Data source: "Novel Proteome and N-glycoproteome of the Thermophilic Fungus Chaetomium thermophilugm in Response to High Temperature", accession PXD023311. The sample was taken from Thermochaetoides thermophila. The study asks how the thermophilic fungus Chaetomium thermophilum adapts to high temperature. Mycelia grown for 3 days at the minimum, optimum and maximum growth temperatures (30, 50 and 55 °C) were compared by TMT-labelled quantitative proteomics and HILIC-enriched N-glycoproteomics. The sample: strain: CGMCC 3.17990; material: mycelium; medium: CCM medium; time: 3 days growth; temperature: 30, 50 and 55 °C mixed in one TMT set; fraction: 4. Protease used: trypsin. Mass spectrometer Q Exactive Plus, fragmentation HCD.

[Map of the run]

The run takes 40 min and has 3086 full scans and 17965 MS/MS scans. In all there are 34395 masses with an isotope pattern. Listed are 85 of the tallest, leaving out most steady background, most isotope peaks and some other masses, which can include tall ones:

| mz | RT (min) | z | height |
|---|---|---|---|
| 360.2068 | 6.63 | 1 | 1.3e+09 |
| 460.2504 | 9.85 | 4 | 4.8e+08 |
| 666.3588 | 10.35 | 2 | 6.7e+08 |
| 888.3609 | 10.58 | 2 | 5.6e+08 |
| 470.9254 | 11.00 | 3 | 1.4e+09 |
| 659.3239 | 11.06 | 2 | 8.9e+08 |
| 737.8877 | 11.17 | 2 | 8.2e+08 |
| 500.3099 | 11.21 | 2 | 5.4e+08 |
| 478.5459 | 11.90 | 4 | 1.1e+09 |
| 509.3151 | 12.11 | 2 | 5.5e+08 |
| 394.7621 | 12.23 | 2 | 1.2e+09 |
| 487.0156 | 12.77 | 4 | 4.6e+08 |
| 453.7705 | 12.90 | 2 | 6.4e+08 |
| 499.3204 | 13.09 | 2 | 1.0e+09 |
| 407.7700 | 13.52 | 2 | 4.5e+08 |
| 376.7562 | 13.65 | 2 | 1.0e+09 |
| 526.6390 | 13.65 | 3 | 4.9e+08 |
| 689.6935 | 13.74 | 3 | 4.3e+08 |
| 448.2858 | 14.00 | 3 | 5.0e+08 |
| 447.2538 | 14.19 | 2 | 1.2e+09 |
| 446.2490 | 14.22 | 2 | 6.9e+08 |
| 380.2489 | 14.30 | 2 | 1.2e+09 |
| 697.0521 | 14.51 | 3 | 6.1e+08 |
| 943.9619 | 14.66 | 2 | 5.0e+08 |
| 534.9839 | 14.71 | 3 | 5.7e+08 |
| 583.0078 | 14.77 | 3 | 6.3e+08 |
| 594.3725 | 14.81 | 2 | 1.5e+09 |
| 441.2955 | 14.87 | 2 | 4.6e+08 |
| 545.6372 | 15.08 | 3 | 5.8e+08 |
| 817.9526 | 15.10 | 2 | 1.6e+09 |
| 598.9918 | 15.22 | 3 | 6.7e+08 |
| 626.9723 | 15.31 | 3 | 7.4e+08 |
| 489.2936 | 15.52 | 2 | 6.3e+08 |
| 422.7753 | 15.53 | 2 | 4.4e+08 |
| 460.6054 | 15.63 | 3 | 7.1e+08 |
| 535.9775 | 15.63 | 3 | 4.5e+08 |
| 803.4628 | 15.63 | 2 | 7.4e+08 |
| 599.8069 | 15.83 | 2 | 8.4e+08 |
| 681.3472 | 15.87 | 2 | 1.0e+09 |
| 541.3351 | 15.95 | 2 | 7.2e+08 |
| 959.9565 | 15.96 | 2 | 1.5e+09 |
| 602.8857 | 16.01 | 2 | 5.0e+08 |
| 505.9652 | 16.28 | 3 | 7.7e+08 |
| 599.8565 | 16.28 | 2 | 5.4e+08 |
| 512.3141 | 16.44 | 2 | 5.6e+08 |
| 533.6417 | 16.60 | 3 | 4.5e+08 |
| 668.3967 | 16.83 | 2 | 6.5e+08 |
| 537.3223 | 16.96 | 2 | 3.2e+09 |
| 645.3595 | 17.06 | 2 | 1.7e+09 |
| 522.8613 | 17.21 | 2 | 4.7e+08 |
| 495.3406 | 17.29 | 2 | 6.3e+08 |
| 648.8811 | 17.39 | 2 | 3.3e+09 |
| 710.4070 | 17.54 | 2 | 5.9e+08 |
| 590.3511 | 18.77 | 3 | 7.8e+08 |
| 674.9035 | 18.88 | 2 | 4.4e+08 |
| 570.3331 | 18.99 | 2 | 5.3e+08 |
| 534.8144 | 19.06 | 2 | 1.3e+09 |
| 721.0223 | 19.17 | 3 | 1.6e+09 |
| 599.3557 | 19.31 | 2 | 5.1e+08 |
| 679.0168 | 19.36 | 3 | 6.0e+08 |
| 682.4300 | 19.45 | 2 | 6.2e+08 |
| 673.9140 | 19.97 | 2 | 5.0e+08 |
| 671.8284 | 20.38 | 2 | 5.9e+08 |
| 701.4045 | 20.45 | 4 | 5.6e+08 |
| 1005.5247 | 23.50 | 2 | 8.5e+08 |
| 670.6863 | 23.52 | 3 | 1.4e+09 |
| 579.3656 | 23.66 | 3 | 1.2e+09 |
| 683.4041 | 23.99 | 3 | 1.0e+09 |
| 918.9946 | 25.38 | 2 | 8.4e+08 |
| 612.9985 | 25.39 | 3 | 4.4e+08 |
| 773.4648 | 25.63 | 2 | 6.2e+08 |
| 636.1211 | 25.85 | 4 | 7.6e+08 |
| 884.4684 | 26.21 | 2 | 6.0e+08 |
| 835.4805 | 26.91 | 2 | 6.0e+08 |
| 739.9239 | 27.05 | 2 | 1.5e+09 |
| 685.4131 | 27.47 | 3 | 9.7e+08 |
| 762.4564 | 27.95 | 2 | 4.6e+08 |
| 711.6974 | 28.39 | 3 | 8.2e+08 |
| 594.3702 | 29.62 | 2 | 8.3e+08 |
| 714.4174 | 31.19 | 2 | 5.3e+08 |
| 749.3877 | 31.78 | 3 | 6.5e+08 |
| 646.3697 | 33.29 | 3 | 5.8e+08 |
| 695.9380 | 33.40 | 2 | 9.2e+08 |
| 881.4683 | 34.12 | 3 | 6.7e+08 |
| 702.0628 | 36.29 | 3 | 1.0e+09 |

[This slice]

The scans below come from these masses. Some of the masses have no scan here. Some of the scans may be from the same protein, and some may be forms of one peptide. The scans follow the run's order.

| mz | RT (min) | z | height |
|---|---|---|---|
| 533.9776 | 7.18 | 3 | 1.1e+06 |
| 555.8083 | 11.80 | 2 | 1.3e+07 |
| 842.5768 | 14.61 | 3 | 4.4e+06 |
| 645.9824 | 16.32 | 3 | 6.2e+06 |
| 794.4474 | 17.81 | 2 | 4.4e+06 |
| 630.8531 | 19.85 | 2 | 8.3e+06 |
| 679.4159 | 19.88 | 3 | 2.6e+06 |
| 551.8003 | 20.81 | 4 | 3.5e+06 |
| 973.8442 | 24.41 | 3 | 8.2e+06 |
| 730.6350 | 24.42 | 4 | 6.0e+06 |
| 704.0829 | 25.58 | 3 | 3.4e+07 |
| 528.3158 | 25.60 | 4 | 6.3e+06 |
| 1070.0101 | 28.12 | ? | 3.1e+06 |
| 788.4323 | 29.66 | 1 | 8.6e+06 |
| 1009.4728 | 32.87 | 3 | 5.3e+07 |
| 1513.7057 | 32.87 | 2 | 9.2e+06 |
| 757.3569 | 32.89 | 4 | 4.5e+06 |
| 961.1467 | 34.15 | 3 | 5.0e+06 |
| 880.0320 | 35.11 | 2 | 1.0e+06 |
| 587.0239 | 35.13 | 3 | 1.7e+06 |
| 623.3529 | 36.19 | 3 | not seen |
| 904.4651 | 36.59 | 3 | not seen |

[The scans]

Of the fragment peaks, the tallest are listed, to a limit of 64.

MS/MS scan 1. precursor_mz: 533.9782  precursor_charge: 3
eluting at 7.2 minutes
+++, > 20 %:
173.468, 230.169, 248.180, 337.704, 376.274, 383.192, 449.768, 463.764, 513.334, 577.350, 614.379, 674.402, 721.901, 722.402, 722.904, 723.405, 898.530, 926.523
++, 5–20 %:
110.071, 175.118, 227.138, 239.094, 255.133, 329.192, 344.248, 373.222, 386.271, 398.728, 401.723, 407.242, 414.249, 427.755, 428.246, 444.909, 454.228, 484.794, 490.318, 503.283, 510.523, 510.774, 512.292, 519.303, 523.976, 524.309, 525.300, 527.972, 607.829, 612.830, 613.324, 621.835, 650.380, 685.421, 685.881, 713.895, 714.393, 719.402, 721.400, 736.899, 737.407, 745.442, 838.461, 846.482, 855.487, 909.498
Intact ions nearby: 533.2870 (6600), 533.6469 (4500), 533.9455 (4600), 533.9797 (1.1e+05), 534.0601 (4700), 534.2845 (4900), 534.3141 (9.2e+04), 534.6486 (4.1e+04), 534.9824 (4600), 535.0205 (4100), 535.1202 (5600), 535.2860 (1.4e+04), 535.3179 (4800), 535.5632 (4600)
Annotated peaks:
376.274 y1+
490.318 y2+
577.350 y3+
674.402 y4+
337.704 y4++
745.442 y5+
373.222 y5++
846.482 y6+
510.774 y8++
607.829 y10++
386.271 b1+
855.487 b6+
428.246 b6++
926.523 b7+
463.764 b7++
512.292 b8++
612.830 b10++
329.192 y4-NH3++
650.380 b4-NH3+
737.407 b5-NH3+
838.461 b6-NH3+
909.498 b7-NH3+
503.283 b8-H2O++
898.530 a7+
527.972 parent-H2O+++
230.169 intact tag
ID: [TMT6plex]-RPPSSTAPSNK[TMT6plex]
Confidence in the match: 99%
From: Chromatin modification-related protein (CTHT_0006750, G0RYH9, Chaetomium thermophilum)

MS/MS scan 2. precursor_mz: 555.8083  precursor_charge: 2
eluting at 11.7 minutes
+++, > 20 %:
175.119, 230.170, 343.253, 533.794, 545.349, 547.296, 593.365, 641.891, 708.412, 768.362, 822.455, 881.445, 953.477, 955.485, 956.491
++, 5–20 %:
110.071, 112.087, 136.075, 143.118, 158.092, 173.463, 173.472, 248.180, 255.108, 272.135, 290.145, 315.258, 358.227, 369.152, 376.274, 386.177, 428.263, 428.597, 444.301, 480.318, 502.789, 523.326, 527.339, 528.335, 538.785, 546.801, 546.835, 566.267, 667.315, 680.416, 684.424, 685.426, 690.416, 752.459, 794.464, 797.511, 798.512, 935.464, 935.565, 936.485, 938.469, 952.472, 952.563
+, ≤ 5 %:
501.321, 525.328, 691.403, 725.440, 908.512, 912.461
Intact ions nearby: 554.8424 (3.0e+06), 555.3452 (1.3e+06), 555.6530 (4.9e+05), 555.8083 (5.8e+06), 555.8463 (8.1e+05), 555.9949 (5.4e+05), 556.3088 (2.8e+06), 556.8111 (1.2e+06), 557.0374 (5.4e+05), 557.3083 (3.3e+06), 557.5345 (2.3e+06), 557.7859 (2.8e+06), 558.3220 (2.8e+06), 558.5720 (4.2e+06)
Annotated peaks:
175.119 y1+
566.267 y4+
667.315 y5+
768.362 y6+
343.253 b1+
444.301 b2+
545.349 b3+
708.412 b4+
822.455 b5+
158.092 y1-NH3+
272.135 y2-NH3+
386.177 y3-NH3+
527.339 b3-H2O+
315.258 a1+
680.416 a4+
794.464 a5+
546.801 parent-H2O++
547.296 parent-NH3++
112.087 imm R-NH3
136.075 imm Y
230.170 intact tag
ID: [TMT6plex]-LTTYNNR
Confidence in the match: 99%
From: Uncharacterized protein (CTHT_0033440, G0S5S4, Chaetomium thermophilum)

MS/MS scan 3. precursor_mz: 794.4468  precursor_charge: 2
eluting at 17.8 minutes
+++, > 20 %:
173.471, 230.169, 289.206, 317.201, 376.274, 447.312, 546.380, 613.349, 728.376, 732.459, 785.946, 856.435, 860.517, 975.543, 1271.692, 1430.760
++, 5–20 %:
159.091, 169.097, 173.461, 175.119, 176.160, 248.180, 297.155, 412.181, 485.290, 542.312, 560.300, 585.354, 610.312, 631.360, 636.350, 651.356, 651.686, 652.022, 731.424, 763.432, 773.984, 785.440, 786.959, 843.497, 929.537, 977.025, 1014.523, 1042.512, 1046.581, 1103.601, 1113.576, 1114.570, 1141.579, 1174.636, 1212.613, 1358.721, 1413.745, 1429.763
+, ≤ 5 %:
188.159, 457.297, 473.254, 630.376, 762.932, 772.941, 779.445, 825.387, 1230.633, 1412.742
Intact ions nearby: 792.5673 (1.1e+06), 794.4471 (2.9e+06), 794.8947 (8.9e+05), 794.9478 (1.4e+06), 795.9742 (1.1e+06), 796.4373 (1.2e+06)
Annotated peaks:
376.274 y1+
447.312 y2+
546.380 y3+
732.459 y4+
860.517 y5+
975.543 y6+
1046.581 y7+
1103.601 y8+
1174.636 y9+
1271.692 y10+
636.350 y10++
317.201 b1+
485.290 b3+
542.312 b4+
613.349 b5+
728.376 b6+
856.435 b7+
1042.512 b8+
1141.579 b9+
1212.613 b10+
843.497 y5-NH3+
289.206 a1+
457.297 a3+
585.354 a5+
1014.523 a8+
785.440 parent-H2O++
169.097 PA internal
297.155 PAGA internal
412.181 PAGAN[Deamidated] internal
159.091 imm W
230.169 intact tag
785.946 parent-H2O++ M+1
ID: [TMT6plex]-SPAGAN[Deamidated]QWVAK[TMT6plex]
Confidence in the match: 99%
From: Catalase-peroxidase (katG, G0SFS6, Chaetomium thermophilum)

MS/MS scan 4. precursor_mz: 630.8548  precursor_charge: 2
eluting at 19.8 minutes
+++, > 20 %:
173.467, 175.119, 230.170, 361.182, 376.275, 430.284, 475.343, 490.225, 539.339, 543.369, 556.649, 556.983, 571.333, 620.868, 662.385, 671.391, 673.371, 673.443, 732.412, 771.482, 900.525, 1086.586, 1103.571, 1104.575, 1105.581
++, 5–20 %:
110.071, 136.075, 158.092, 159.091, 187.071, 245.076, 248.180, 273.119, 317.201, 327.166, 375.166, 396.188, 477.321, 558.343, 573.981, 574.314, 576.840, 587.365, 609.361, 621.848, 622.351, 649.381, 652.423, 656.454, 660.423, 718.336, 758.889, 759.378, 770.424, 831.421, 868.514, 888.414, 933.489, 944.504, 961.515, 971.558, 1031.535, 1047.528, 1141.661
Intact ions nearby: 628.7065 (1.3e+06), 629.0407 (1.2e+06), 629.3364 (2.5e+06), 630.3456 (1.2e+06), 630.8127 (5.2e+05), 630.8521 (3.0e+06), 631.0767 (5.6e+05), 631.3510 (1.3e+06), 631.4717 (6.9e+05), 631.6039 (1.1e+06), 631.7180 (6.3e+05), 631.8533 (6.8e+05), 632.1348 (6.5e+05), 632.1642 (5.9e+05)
Annotated peaks:
175.119 y1+
361.182 y3+
490.225 y4+
718.336 y6+
831.421 y7+
944.504 y8+
317.201 b1+
430.284 b2+
543.369 b3+
656.454 b4+
771.482 b5+
900.525 b6+
971.558 b7+
1086.586 b8+
158.092 y1-NH3+
273.119 y2-NH3+
621.848 parent-H2O++
230.170 intact tag
622.351 parent-H2O++ M+1
ID: [TMT6plex]-SLIIDEADR
Confidence in the match: 99%
From: ATP-dependent RNA helicase (CTHT_0000650, G0RYU9, Chaetomium thermophilum)

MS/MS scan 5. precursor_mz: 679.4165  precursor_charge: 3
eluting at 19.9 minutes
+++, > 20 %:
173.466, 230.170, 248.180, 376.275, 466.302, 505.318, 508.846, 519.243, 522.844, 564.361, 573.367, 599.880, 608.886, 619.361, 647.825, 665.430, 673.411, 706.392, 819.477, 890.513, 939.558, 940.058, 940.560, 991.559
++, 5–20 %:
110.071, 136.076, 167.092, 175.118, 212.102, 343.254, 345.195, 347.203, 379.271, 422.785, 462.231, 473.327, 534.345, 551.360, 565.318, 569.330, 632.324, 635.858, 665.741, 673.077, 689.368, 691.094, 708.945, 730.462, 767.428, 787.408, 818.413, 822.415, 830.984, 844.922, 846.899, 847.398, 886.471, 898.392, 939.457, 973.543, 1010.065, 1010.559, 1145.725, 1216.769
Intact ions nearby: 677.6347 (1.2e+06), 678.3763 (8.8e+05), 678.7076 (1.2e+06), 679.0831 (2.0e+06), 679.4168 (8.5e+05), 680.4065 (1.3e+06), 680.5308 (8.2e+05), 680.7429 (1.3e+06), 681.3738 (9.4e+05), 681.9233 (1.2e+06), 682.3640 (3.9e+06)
Annotated peaks:
376.275 y1+
505.318 y2+
619.361 y3+
706.392 y4+
819.477 y5+
890.513 y6+
991.559 y7+
379.271 b3++
422.785 b4++
466.302 b5++
522.844 b6++
1145.725 b7+
573.367 b7++
1216.769 b8+
608.886 b8++
665.430 b9++
708.945 b10++
689.368 y4-NH3+
973.543 y7-H2O+
564.361 b7-H2O++
599.880 b8-H2O++
673.077 parent-H2O+++
673.411 parent-NH3+++
230.170 intact tag
ID: [TMT6plex]-K[TMT6plex]VASSLTALSNEK[TMT6plex] as its M+1 isotope
Confidence in the match: 99%
From: Eukaryotic translation initiation factor 3 subunit J (HCR1, G0S3T4, Chaetomium thermophilum)

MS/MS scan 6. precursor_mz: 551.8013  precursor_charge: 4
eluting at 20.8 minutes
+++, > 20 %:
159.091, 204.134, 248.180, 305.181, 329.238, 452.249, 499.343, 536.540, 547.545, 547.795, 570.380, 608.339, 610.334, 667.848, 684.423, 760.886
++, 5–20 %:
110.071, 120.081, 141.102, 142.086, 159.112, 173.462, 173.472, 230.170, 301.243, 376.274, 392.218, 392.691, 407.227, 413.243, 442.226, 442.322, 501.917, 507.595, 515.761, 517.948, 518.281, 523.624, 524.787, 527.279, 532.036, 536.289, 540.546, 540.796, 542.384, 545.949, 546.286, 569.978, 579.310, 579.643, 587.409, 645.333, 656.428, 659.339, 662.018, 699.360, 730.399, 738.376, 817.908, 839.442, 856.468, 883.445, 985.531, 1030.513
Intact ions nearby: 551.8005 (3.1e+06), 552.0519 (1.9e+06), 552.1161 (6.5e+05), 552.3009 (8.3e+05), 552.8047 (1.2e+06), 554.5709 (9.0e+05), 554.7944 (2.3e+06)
Annotated peaks:
376.274 y1+
610.334 y9++
407.227 y9+++
667.848 y10++
760.886 y11++
507.595 y11+++
817.908 y12++
329.238 b1+
442.322 b2+
499.343 b3+
570.380 b4+
684.423 b5+
985.531 b7+
659.339 y10-NH3++
301.243 a1+
542.384 a4+
656.428 a5+
547.545 parent-NH3++++
110.071 imm H
120.081 imm F
159.091 imm W
230.170 intact tag
547.795 parent-NH3++++ M+1
ID: [TMT6plex]-VLGANWDGSTH[Carbamidomethyl]GVFTK[TMT6plex]
Confidence in the match: 65%
From: Catalase-peroxidase (katG, G0SFS6, Chaetomium thermophilum), if the peptide is right

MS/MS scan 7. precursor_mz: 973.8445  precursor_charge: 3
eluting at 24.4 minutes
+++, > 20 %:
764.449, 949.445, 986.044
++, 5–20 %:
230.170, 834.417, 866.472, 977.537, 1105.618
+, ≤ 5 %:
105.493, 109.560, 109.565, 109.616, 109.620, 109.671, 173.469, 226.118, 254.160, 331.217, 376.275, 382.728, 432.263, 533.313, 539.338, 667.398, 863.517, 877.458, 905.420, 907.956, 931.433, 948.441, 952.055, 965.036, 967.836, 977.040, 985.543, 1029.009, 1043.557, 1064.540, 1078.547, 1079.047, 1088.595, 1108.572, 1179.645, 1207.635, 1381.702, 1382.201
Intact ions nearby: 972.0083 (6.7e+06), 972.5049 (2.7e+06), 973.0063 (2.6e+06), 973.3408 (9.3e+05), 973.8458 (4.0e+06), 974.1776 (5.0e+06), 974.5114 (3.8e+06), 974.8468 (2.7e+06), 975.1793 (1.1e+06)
Annotated peaks:
376.275 y1+
539.338 y2+
667.398 y3+
764.449 y4+
382.728 y4++
863.517 y5+
1105.618 y7+
986.044 y15++
1043.557 y16++
331.217 b1+
432.263 b2+
533.313 b3+
834.417 b5+
949.445 b6+
907.956 b14++
1029.009 b16++
1078.547 b17++
1088.595 y7-NH3+
977.040 y15-H2O++
977.537 y15-NH3++
931.433 b6-H2O+
967.836 parent-H2O+++
226.118 PQ internal
254.160 PR internal
230.170 intact tag
1079.047 b17++ M+1
ID: [TMT6plex]-TTTWDDPRLPSSLDQNVPQYK[TMT6plex]
Confidence in the match: 99%
From: E3 ubiquitin-protein ligase RSP5 (RSP5, G0S9J5, Chaetomium thermophilum)

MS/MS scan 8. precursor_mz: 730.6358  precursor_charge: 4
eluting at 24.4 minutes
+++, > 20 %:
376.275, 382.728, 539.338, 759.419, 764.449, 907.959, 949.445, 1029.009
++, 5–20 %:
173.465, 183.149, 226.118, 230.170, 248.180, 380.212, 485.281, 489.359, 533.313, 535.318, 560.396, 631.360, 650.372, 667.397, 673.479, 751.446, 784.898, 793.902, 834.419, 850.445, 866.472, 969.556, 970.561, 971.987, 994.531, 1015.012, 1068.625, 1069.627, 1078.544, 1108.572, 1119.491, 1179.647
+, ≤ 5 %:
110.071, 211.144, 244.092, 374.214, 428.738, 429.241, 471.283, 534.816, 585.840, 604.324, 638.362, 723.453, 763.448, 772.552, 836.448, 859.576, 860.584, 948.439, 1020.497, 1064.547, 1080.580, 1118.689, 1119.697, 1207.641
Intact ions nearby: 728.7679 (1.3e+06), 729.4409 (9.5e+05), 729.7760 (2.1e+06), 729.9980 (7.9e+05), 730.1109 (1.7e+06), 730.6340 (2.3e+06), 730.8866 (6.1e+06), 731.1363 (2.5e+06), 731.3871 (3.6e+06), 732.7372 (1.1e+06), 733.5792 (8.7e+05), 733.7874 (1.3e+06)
Same neutral mass as scan 7, at another charge and at about the same time. The peaks in common include that scan's b14++, b16++, b17++, y1+, y2+, y3+, y4+ and y4++.
Annotated peaks:
376.275 y1+
539.338 y2+
667.397 y3+
764.449 y4+
382.728 y4++
533.313 b3+
834.419 b5+
949.445 b6+
793.902 b12++
850.445 b13++
907.959 b14++
971.987 b15++
1029.009 b16++
1078.544 b17++
650.372 y3-NH3+
374.214 y4-NH3++
784.898 b12-H2O++
1020.497 b16-NH3++
183.149 LP-CO internal
211.144 LP internal
226.118 PQ internal
244.092 DQ internal
638.362 PRLPSS internal
230.170 intact tag
ID: [TMT6plex]-TTTWDDPRLPSSLDQNVPQYK[TMT6plex]
Confidence in the match: 99%
From: E3 ubiquitin-protein ligase RSP5 (RSP5, G0S9J5, Chaetomium thermophilum)
Likely co-fragmented peptide: [TMT6plex]-TATQQPIVTGTSVIAIK[TMT6plex], charge 3, m/z 729.44; its peaks: y2+ 489.359, y3+ 560.396, b4+ 631.360, y4+ 673.479, b5+ 759.419, y5+ 772.552, y6+ 859.576, b7+ 969.556, b8+ 1068.625

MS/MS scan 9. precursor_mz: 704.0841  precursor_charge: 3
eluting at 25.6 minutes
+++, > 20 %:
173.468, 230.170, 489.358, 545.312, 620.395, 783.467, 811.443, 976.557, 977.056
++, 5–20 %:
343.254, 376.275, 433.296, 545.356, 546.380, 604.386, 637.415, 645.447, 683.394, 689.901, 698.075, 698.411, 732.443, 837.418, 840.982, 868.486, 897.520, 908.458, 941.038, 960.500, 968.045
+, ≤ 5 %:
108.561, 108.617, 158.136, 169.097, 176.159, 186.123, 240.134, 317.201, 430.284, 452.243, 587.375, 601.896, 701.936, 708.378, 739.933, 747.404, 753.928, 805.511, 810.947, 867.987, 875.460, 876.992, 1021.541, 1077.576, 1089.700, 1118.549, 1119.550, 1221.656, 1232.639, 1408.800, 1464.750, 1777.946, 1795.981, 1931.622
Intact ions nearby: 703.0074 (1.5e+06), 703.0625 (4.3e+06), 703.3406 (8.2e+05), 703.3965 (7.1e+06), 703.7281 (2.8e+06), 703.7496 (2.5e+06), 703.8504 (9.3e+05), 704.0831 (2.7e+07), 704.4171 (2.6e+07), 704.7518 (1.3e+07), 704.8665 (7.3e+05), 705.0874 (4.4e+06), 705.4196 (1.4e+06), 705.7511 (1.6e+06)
Annotated peaks:
376.275 y1+
489.358 y2+
604.386 y3+
732.443 y4+
1089.700 y5+
545.356 y5++
601.896 y6++
637.415 y7++
701.936 y8++
783.467 y9++
840.982 y10++
897.520 y11++
317.201 b1+
430.284 b2+
545.312 b3+
708.378 b4+
837.418 b5+
908.458 b6+
1021.541 b7+
689.901 b8++
753.928 b9++
811.443 b10++
867.987 b11++
698.075 parent-H2O+++
698.411 parent-NH3+++
230.170 intact tag
868.486 b11++ M+1
ID: [TMT6plex]-SLDYEALK[TMT6plex]QDIK[TMT6plex]
Confidence in the match: 99%
From: Catalase-peroxidase (katG, G0SFS6, Chaetomium thermophilum)

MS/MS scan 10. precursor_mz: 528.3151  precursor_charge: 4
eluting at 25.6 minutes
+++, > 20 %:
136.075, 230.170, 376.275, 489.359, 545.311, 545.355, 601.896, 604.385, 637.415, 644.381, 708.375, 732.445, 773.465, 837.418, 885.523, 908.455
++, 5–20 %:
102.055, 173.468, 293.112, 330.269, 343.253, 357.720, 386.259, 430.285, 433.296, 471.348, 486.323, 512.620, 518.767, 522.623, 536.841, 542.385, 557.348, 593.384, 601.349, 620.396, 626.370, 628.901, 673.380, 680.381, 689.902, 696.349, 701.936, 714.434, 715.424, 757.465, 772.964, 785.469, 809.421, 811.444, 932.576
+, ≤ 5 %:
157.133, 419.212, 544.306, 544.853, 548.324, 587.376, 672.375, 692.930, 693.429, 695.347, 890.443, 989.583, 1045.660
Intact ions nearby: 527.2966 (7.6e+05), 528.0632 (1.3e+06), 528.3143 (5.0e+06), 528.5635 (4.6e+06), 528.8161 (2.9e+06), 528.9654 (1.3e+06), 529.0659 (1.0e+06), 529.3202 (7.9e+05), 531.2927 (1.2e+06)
The same neutral mass as scan 9, in a different charge state and at about the same time. Recurring here: scan 9's y1+, y2+, y3+, y4+, y5++, y6++, y7++ and y8++.
Annotated peaks:
376.275 y1+
489.359 y2+
604.385 y3+
732.445 y4+
545.355 y5++
601.896 y6++
637.415 y7++
701.936 y8++
430.285 b2+
545.311 b3+
708.375 b4+
837.418 b5+
908.455 b6+
689.902 b8++
811.444 b10++
471.348 y2-H2O+
714.434 y4-H2O+
715.424 y4-NH3+
357.720 y4-H2O++
536.841 y5-NH3++
593.384 y6-NH3++
628.901 y7-NH3++
692.930 y8-H2O++
693.429 y8-NH3++
890.443 b6-H2O+
680.381 a4+
809.421 a5+
293.112 YE internal
486.323 K[TMT6plex]Q internal
542.385 ALK[TMT6plex] internal
601.349 K[TMT6plex]QD internal
102.055 imm E
136.075 imm Y
230.170 intact tag
ID: [TMT6plex]-SLDYEALK[TMT6plex]QDIK[TMT6plex]
Confidence in the match: 99%
From: Catalase-peroxidase (katG, G0SFS6, Chaetomium thermophilum)

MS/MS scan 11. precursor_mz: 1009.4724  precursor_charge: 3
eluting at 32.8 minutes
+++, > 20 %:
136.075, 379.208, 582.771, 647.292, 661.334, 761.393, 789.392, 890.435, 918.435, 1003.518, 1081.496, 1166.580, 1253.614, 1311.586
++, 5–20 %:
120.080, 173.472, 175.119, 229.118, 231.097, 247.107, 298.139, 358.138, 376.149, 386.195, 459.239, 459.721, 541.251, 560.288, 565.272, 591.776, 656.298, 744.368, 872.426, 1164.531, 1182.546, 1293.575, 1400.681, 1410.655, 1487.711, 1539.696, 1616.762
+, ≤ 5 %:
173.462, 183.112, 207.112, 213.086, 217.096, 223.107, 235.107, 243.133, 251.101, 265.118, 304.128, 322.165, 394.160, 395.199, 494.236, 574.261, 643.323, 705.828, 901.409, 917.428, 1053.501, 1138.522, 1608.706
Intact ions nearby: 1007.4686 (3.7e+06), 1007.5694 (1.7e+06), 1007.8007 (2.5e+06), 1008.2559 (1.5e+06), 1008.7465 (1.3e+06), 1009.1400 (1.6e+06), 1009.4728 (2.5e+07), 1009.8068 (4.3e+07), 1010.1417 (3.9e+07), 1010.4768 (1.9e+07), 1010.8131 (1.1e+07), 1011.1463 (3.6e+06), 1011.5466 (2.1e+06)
Annotated peaks:
175.119 y1+
379.208 y3+
494.236 y4+
565.272 y5+
761.393 y7+
890.435 y8+
1003.518 y9+
1166.580 y10+
1253.614 y11+
1400.681 y12+
1487.711 y13+
1616.762 y14+
459.239 b2+
560.288 b3+
661.334 b4+
789.392 b5+
918.435 b6+
1081.496 b7+
1182.546 b8+
1311.586 b9+
1410.655 b10+
1539.696 b11+
872.426 y8-H2O+
643.323 b4-H2O+
901.409 b6-NH3+
1164.531 b8-H2O+
1293.575 b9-H2O+
1608.706 b12-H2O+
1053.501 a7+
207.112 SF-CO internal
213.086 TE-H2O internal
217.096 SF-H2O internal
223.107 SY-CO internal
229.118 EV internal
231.097 TE internal
235.107 SF internal
243.133 LE internal
247.107 YT-H2O internal
251.101 SY internal
265.118 YT internal
376.149 EYT-H2O internal
394.160 EYT internal
120.080 imm F
136.075 imm Y
ID: [TMT6plex]-NDTTQEYTEVESFSYLEPVADGFR
Confidence in the match: 99%
From: Catalase-peroxidase (katG, G0SFS6, Chaetomium thermophilum)

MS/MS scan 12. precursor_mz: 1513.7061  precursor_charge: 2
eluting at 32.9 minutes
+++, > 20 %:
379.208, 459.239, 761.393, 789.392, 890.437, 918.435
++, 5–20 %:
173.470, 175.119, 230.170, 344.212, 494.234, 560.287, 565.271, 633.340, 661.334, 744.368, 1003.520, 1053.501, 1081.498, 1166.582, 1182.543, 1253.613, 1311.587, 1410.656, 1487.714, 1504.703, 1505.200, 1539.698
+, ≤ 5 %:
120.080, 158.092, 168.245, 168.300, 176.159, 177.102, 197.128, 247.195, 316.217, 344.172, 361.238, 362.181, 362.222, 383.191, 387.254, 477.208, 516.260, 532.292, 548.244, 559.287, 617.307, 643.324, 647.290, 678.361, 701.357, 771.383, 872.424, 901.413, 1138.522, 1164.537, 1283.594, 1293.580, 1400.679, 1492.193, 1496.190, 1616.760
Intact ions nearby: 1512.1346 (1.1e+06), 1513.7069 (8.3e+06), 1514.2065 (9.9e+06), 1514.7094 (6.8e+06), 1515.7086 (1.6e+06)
The same neutral mass as scan 11, in a different charge state and at about the same time. The peaks in common include scan 11's y7+, y8+, y9+, y10+, y11+, y12+, y13+ and y14+.
Annotated peaks:
175.119 y1+
379.208 y3+
494.234 y4+
565.271 y5+
761.393 y7+
890.437 y8+
1003.520 y9+
1166.582 y10+
1253.613 y11+
1400.679 y12+
1487.714 y13+
744.368 y13++
1616.760 y14+
344.212 b1+
459.239 b2+
560.287 b3+
661.334 b4+
789.392 b5+
918.435 b6+
1081.498 b7+
1182.543 b8+
1311.587 b9+
1410.656 b10+
1539.698 b11+
158.092 y1-NH3+
362.181 y3-NH3+
477.208 y4-NH3+
548.244 y5-NH3+
872.424 y8-H2O+
643.324 b4-H2O+
771.383 b5-H2O+
901.413 b6-NH3+
1164.537 b8-H2O+
1293.580 b9-H2O+
316.217 a1+
532.292 a3+
633.340 a4+
1053.501 a7+
1283.594 a9+
1504.703 parent-H2O++
1505.200 parent-NH3++
197.128 PV internal
383.191 PVAD internal
120.080 imm F
230.170 intact tag
ID: [TMT6plex]-NDTTQEYTEVESFSYLEPVADGFR
Confidence in the match: 99%
From: Catalase-peroxidase (katG, G0SFS6, Chaetomium thermophilum)

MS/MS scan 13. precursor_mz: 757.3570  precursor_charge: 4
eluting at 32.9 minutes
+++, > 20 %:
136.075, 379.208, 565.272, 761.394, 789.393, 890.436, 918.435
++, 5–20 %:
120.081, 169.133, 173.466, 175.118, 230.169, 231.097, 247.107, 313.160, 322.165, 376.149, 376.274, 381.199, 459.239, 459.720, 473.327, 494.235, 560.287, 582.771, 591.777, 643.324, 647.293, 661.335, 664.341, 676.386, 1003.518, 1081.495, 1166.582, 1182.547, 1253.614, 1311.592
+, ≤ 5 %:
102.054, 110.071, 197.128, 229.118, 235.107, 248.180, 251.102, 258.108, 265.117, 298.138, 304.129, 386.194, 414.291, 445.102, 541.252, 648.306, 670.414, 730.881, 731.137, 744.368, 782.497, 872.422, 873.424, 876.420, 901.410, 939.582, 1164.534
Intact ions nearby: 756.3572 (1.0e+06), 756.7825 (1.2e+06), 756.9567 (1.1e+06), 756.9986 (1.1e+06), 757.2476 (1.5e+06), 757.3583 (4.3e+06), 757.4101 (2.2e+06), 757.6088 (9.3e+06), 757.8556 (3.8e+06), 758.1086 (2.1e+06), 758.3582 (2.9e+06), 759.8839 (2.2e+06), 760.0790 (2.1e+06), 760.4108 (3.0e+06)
The same neutral mass as scan 12, in a different charge state and at about the same time. Recurring here: scan 12's y4+, y5+, y7+, y8+, y9+, y10+, y11+ and y13++.
Annotated peaks:
175.118 y1+
379.208 y3+
494.235 y4+
565.272 y5+
664.341 y6+
761.394 y7+
381.199 y7++
890.436 y8+
1003.518 y9+
1166.582 y10+
1253.614 y11+
744.368 y13++
459.239 b2+
560.287 b3+
661.335 b4+
789.393 b5+
918.435 b6+
1081.495 b7+
1182.547 b8+
1311.592 b9+
872.422 y8-H2O+
643.324 b4-H2O+
901.410 b6-NH3+
1164.534 b8-H2O+
169.133 PV-CO internal
197.128 PV internal
229.118 EV internal
231.097 TE internal
235.107 SF internal
247.107 YT-H2O internal
251.102 SY internal
258.108 QE internal
265.117 YT internal
102.054 imm E
120.081 imm F
136.075 imm Y
230.169 intact tag
873.424 y8-H2O+ M+1
ID: [TMT6plex]-NDTTQEYTEVESFSYLEPVADGFR
Confidence in the match: 99%
From: Catalase-peroxidase (katG, G0SFS6, Chaetomium thermophilum)

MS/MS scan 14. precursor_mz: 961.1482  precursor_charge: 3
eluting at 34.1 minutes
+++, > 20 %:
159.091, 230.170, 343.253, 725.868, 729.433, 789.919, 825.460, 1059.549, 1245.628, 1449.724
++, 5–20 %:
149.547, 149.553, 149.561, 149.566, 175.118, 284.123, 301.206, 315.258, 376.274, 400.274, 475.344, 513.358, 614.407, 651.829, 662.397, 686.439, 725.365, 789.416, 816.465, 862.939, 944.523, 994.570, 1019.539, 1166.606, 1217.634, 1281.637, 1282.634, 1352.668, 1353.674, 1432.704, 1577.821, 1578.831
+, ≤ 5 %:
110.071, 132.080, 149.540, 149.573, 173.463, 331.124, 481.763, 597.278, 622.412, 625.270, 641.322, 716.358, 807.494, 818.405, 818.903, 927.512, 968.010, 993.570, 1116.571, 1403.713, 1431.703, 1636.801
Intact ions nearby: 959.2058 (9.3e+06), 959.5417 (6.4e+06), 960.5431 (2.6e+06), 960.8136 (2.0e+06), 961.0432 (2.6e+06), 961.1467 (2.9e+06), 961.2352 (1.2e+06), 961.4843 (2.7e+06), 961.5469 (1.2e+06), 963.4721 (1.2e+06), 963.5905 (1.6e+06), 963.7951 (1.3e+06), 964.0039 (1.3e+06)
Annotated peaks:
175.118 y1+
662.397 y6+
825.460 y7+
481.763 y8++
1019.539 y9+
1166.606 y10+
1281.637 y11+
641.322 y11++
1352.668 y12+
1449.724 y13+
725.365 y13++
818.405 y14++
301.206 b1+
400.274 b2+
513.358 b3+
614.407 b4+
729.433 b5+
816.465 b6+
944.523 b7+
1059.549 b8+
1245.628 b9+
1431.703 b10+
1432.704 y13-NH3+
716.358 y13-H2O++
1217.634 a9+
1403.713 a10+
284.123 PAD internal
331.124 DSQ internal
625.270 PADFGH internal
110.071 imm H
159.091 imm W
230.170 intact tag
725.868 y13++ M+1
818.903 y14++ M+1
1282.634 y11+ M+1
1353.674 y12+ M+1
ID: [TMT6plex]-AVLTDSQDWWPADFGHYGGLFIR as its M+1 isotope
Confidence in the match: 99%
From: Catalase-peroxidase (katG, G0SFS6, Chaetomium thermophilum)

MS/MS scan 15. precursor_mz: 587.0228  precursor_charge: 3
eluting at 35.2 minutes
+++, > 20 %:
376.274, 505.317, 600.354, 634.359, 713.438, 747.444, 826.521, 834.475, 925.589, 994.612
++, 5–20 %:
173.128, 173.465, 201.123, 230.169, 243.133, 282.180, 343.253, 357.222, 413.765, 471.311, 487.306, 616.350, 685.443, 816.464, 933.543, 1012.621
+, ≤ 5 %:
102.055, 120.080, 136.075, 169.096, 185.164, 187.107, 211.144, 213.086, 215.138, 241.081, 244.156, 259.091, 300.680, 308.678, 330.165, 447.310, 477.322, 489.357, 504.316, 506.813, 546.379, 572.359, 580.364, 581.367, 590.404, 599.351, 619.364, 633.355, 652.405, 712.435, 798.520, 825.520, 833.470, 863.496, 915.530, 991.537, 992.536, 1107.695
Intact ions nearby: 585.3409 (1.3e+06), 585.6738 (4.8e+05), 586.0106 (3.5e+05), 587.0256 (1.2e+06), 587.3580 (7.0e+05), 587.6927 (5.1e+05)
Annotated peaks:
376.274 y1+
505.317 y2+
634.359 y3+
747.444 y4+
834.475 y5+
933.543 y6+
580.364 y8++
343.253 b1+
471.311 b2+
600.354 b3+
713.438 b4+
826.521 b5+
925.589 b6+
1012.621 b7+
487.306 y2-H2O+
244.156 y2-H2O++
616.350 y3-H2O+
308.678 y3-H2O++
816.464 y5-H2O+
915.530 y6-H2O+
994.612 b7-H2O+
1107.695 b8-H2O+
572.359 a3+
685.443 a4+
169.096 VS-H2O internal
173.128 SL-CO internal
187.107 VS internal
201.123 SL internal
215.138 EL-CO internal
241.081 EE-H2O internal
243.133 EL internal
259.091 EE internal
330.165 SLE internal
102.055 imm E
230.169 intact tag
ID: [TMT6plex]-IQELLVSLEEK[TMT6plex]
Confidence in the match: 99%
From: Chromatin modification-related protein (CTHT_0006750, G0RYH9, Chaetomium thermophilum)

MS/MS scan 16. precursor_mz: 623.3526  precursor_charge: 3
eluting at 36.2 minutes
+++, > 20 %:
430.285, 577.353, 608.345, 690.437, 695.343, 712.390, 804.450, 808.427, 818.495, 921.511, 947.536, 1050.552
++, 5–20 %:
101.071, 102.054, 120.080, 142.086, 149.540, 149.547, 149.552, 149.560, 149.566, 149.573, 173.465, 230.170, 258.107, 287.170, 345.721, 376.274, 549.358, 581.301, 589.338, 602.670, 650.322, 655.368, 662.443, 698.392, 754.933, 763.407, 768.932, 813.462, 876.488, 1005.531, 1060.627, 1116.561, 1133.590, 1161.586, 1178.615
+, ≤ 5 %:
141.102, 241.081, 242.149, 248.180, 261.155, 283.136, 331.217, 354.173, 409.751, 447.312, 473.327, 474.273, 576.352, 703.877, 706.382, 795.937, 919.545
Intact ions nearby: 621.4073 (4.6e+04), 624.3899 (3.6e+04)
Annotated peaks: none
ID: unknown

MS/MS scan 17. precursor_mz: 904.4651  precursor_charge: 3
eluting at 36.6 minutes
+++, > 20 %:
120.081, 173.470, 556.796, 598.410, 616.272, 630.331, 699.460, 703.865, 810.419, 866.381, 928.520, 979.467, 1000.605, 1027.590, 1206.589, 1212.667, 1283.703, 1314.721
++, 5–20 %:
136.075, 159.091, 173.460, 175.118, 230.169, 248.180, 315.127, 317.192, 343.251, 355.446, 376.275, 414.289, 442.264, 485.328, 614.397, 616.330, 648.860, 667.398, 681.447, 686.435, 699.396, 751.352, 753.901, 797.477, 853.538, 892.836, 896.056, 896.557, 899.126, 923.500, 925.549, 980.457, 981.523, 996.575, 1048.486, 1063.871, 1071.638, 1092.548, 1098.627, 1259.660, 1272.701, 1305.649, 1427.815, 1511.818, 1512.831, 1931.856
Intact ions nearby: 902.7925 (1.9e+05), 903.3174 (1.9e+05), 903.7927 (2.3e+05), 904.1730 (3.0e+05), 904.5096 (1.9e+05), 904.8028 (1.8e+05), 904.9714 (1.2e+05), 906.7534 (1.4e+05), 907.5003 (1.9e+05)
Annotated peaks:
175.118 y1+
751.352 y6+
866.381 y7+
979.467 y8+
1092.548 y9+
1206.589 y10+
1305.649 y11+
442.264 b6++
556.796 b8++
1259.660 b9+
630.331 b9++
703.865 b10++
810.419 b12++
923.500 b14++
120.081 imm F
159.091 imm W
230.169 intact tag
ID: [TMT6plex]-RPGQ[Deamidated]LTNDFFVNLLDMSTAWR
Confidence in the match: 65%
Other contenders: [TMT6plex]-RPGQLTN[Deamidated]DFFVNLLDMSTAWR (25%)
From: Catalase-peroxidase (katG, G0SFS6, Chaetomium thermophilum)

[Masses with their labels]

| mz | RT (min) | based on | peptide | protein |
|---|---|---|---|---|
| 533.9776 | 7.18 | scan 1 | [TMT6plex]-RPPSSTAPSNK[TMT6plex] | Chromatin modification-related protein (G0RYH9) |
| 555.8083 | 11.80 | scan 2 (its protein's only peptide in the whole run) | [TMT6plex]-LTTYNNR | Uncharacterized protein (G0S5S4) (rests on one peptide) |
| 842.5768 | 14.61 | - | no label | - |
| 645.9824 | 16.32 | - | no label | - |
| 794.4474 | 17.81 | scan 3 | [TMT6plex]-SPAGAN[Deamidated]QWVAK[TMT6plex] | katG |
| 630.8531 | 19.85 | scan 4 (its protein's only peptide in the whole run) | [TMT6plex]-SLIIDEADR | ATP-dependent RNA helicase (G0RYU9) (rests on one peptide) |
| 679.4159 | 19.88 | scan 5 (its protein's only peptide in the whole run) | [TMT6plex]-K[TMT6plex]VASSLTALSNEK[TMT6plex] as its M+1 isotope | HCR1 (rests on one peptide) |
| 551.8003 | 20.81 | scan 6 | [TMT6plex]-VLGANWDGSTH[Carbamidomethyl]GVFTK[TMT6plex] (uncertain) | katG, if the peptide is right |
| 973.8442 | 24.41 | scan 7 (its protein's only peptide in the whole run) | [TMT6plex]-TTTWDDPRLPSSLDQNVPQYK[TMT6plex] | RSP5 (rests on one peptide) |
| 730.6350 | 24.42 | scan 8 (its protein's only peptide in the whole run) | [TMT6plex]-TTTWDDPRLPSSLDQNVPQYK[TMT6plex] | RSP5 (rests on one peptide) |
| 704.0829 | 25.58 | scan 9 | [TMT6plex]-SLDYEALK[TMT6plex]QDIK[TMT6plex] | katG |
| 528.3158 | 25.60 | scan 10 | [TMT6plex]-SLDYEALK[TMT6plex]QDIK[TMT6plex] | katG |
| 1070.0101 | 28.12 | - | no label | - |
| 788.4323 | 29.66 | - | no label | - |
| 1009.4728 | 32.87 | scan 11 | [TMT6plex]-NDTTQEYTEVESFSYLEPVADGFR | katG |
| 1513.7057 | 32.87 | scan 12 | [TMT6plex]-NDTTQEYTEVESFSYLEPVADGFR | katG |
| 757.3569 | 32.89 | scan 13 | [TMT6plex]-NDTTQEYTEVESFSYLEPVADGFR | katG |
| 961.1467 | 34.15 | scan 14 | [TMT6plex]-AVLTDSQDWWPADFGHYGGLFIR as its M+1 isotope | katG |
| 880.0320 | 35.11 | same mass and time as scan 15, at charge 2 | [TMT6plex]-IQELLVSLEEK[TMT6plex] | Chromatin modification-related protein (G0RYH9) |
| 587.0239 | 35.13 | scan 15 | [TMT6plex]-IQELLVSLEEK[TMT6plex] | Chromatin modification-related protein (G0RYH9) |
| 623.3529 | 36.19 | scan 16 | no label | - |
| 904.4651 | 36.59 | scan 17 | [TMT6plex]-RPGQ[Deamidated]LTNDFFVNLLDMSTAWR (site uncertain) | katG |

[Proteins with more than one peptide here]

- Scans 1 and 15: 2 peptides of Chromatin modification-related protein (CTHT_0006750, G0RYH9, Chaetomium thermophilum). These scans cover residues 618-628 and 903-913 of its 1398 residues.
- Scans 3, 9, 10, 11, 12, 13, 14 and 17: 5 peptides of Catalase-peroxidase (katG, G0SFS6, Chaetomium thermophilum). These scans cover residues 53-87, 335-345, 554-577 and 631-651 of its 723 residues. Scan 6 may belong here too.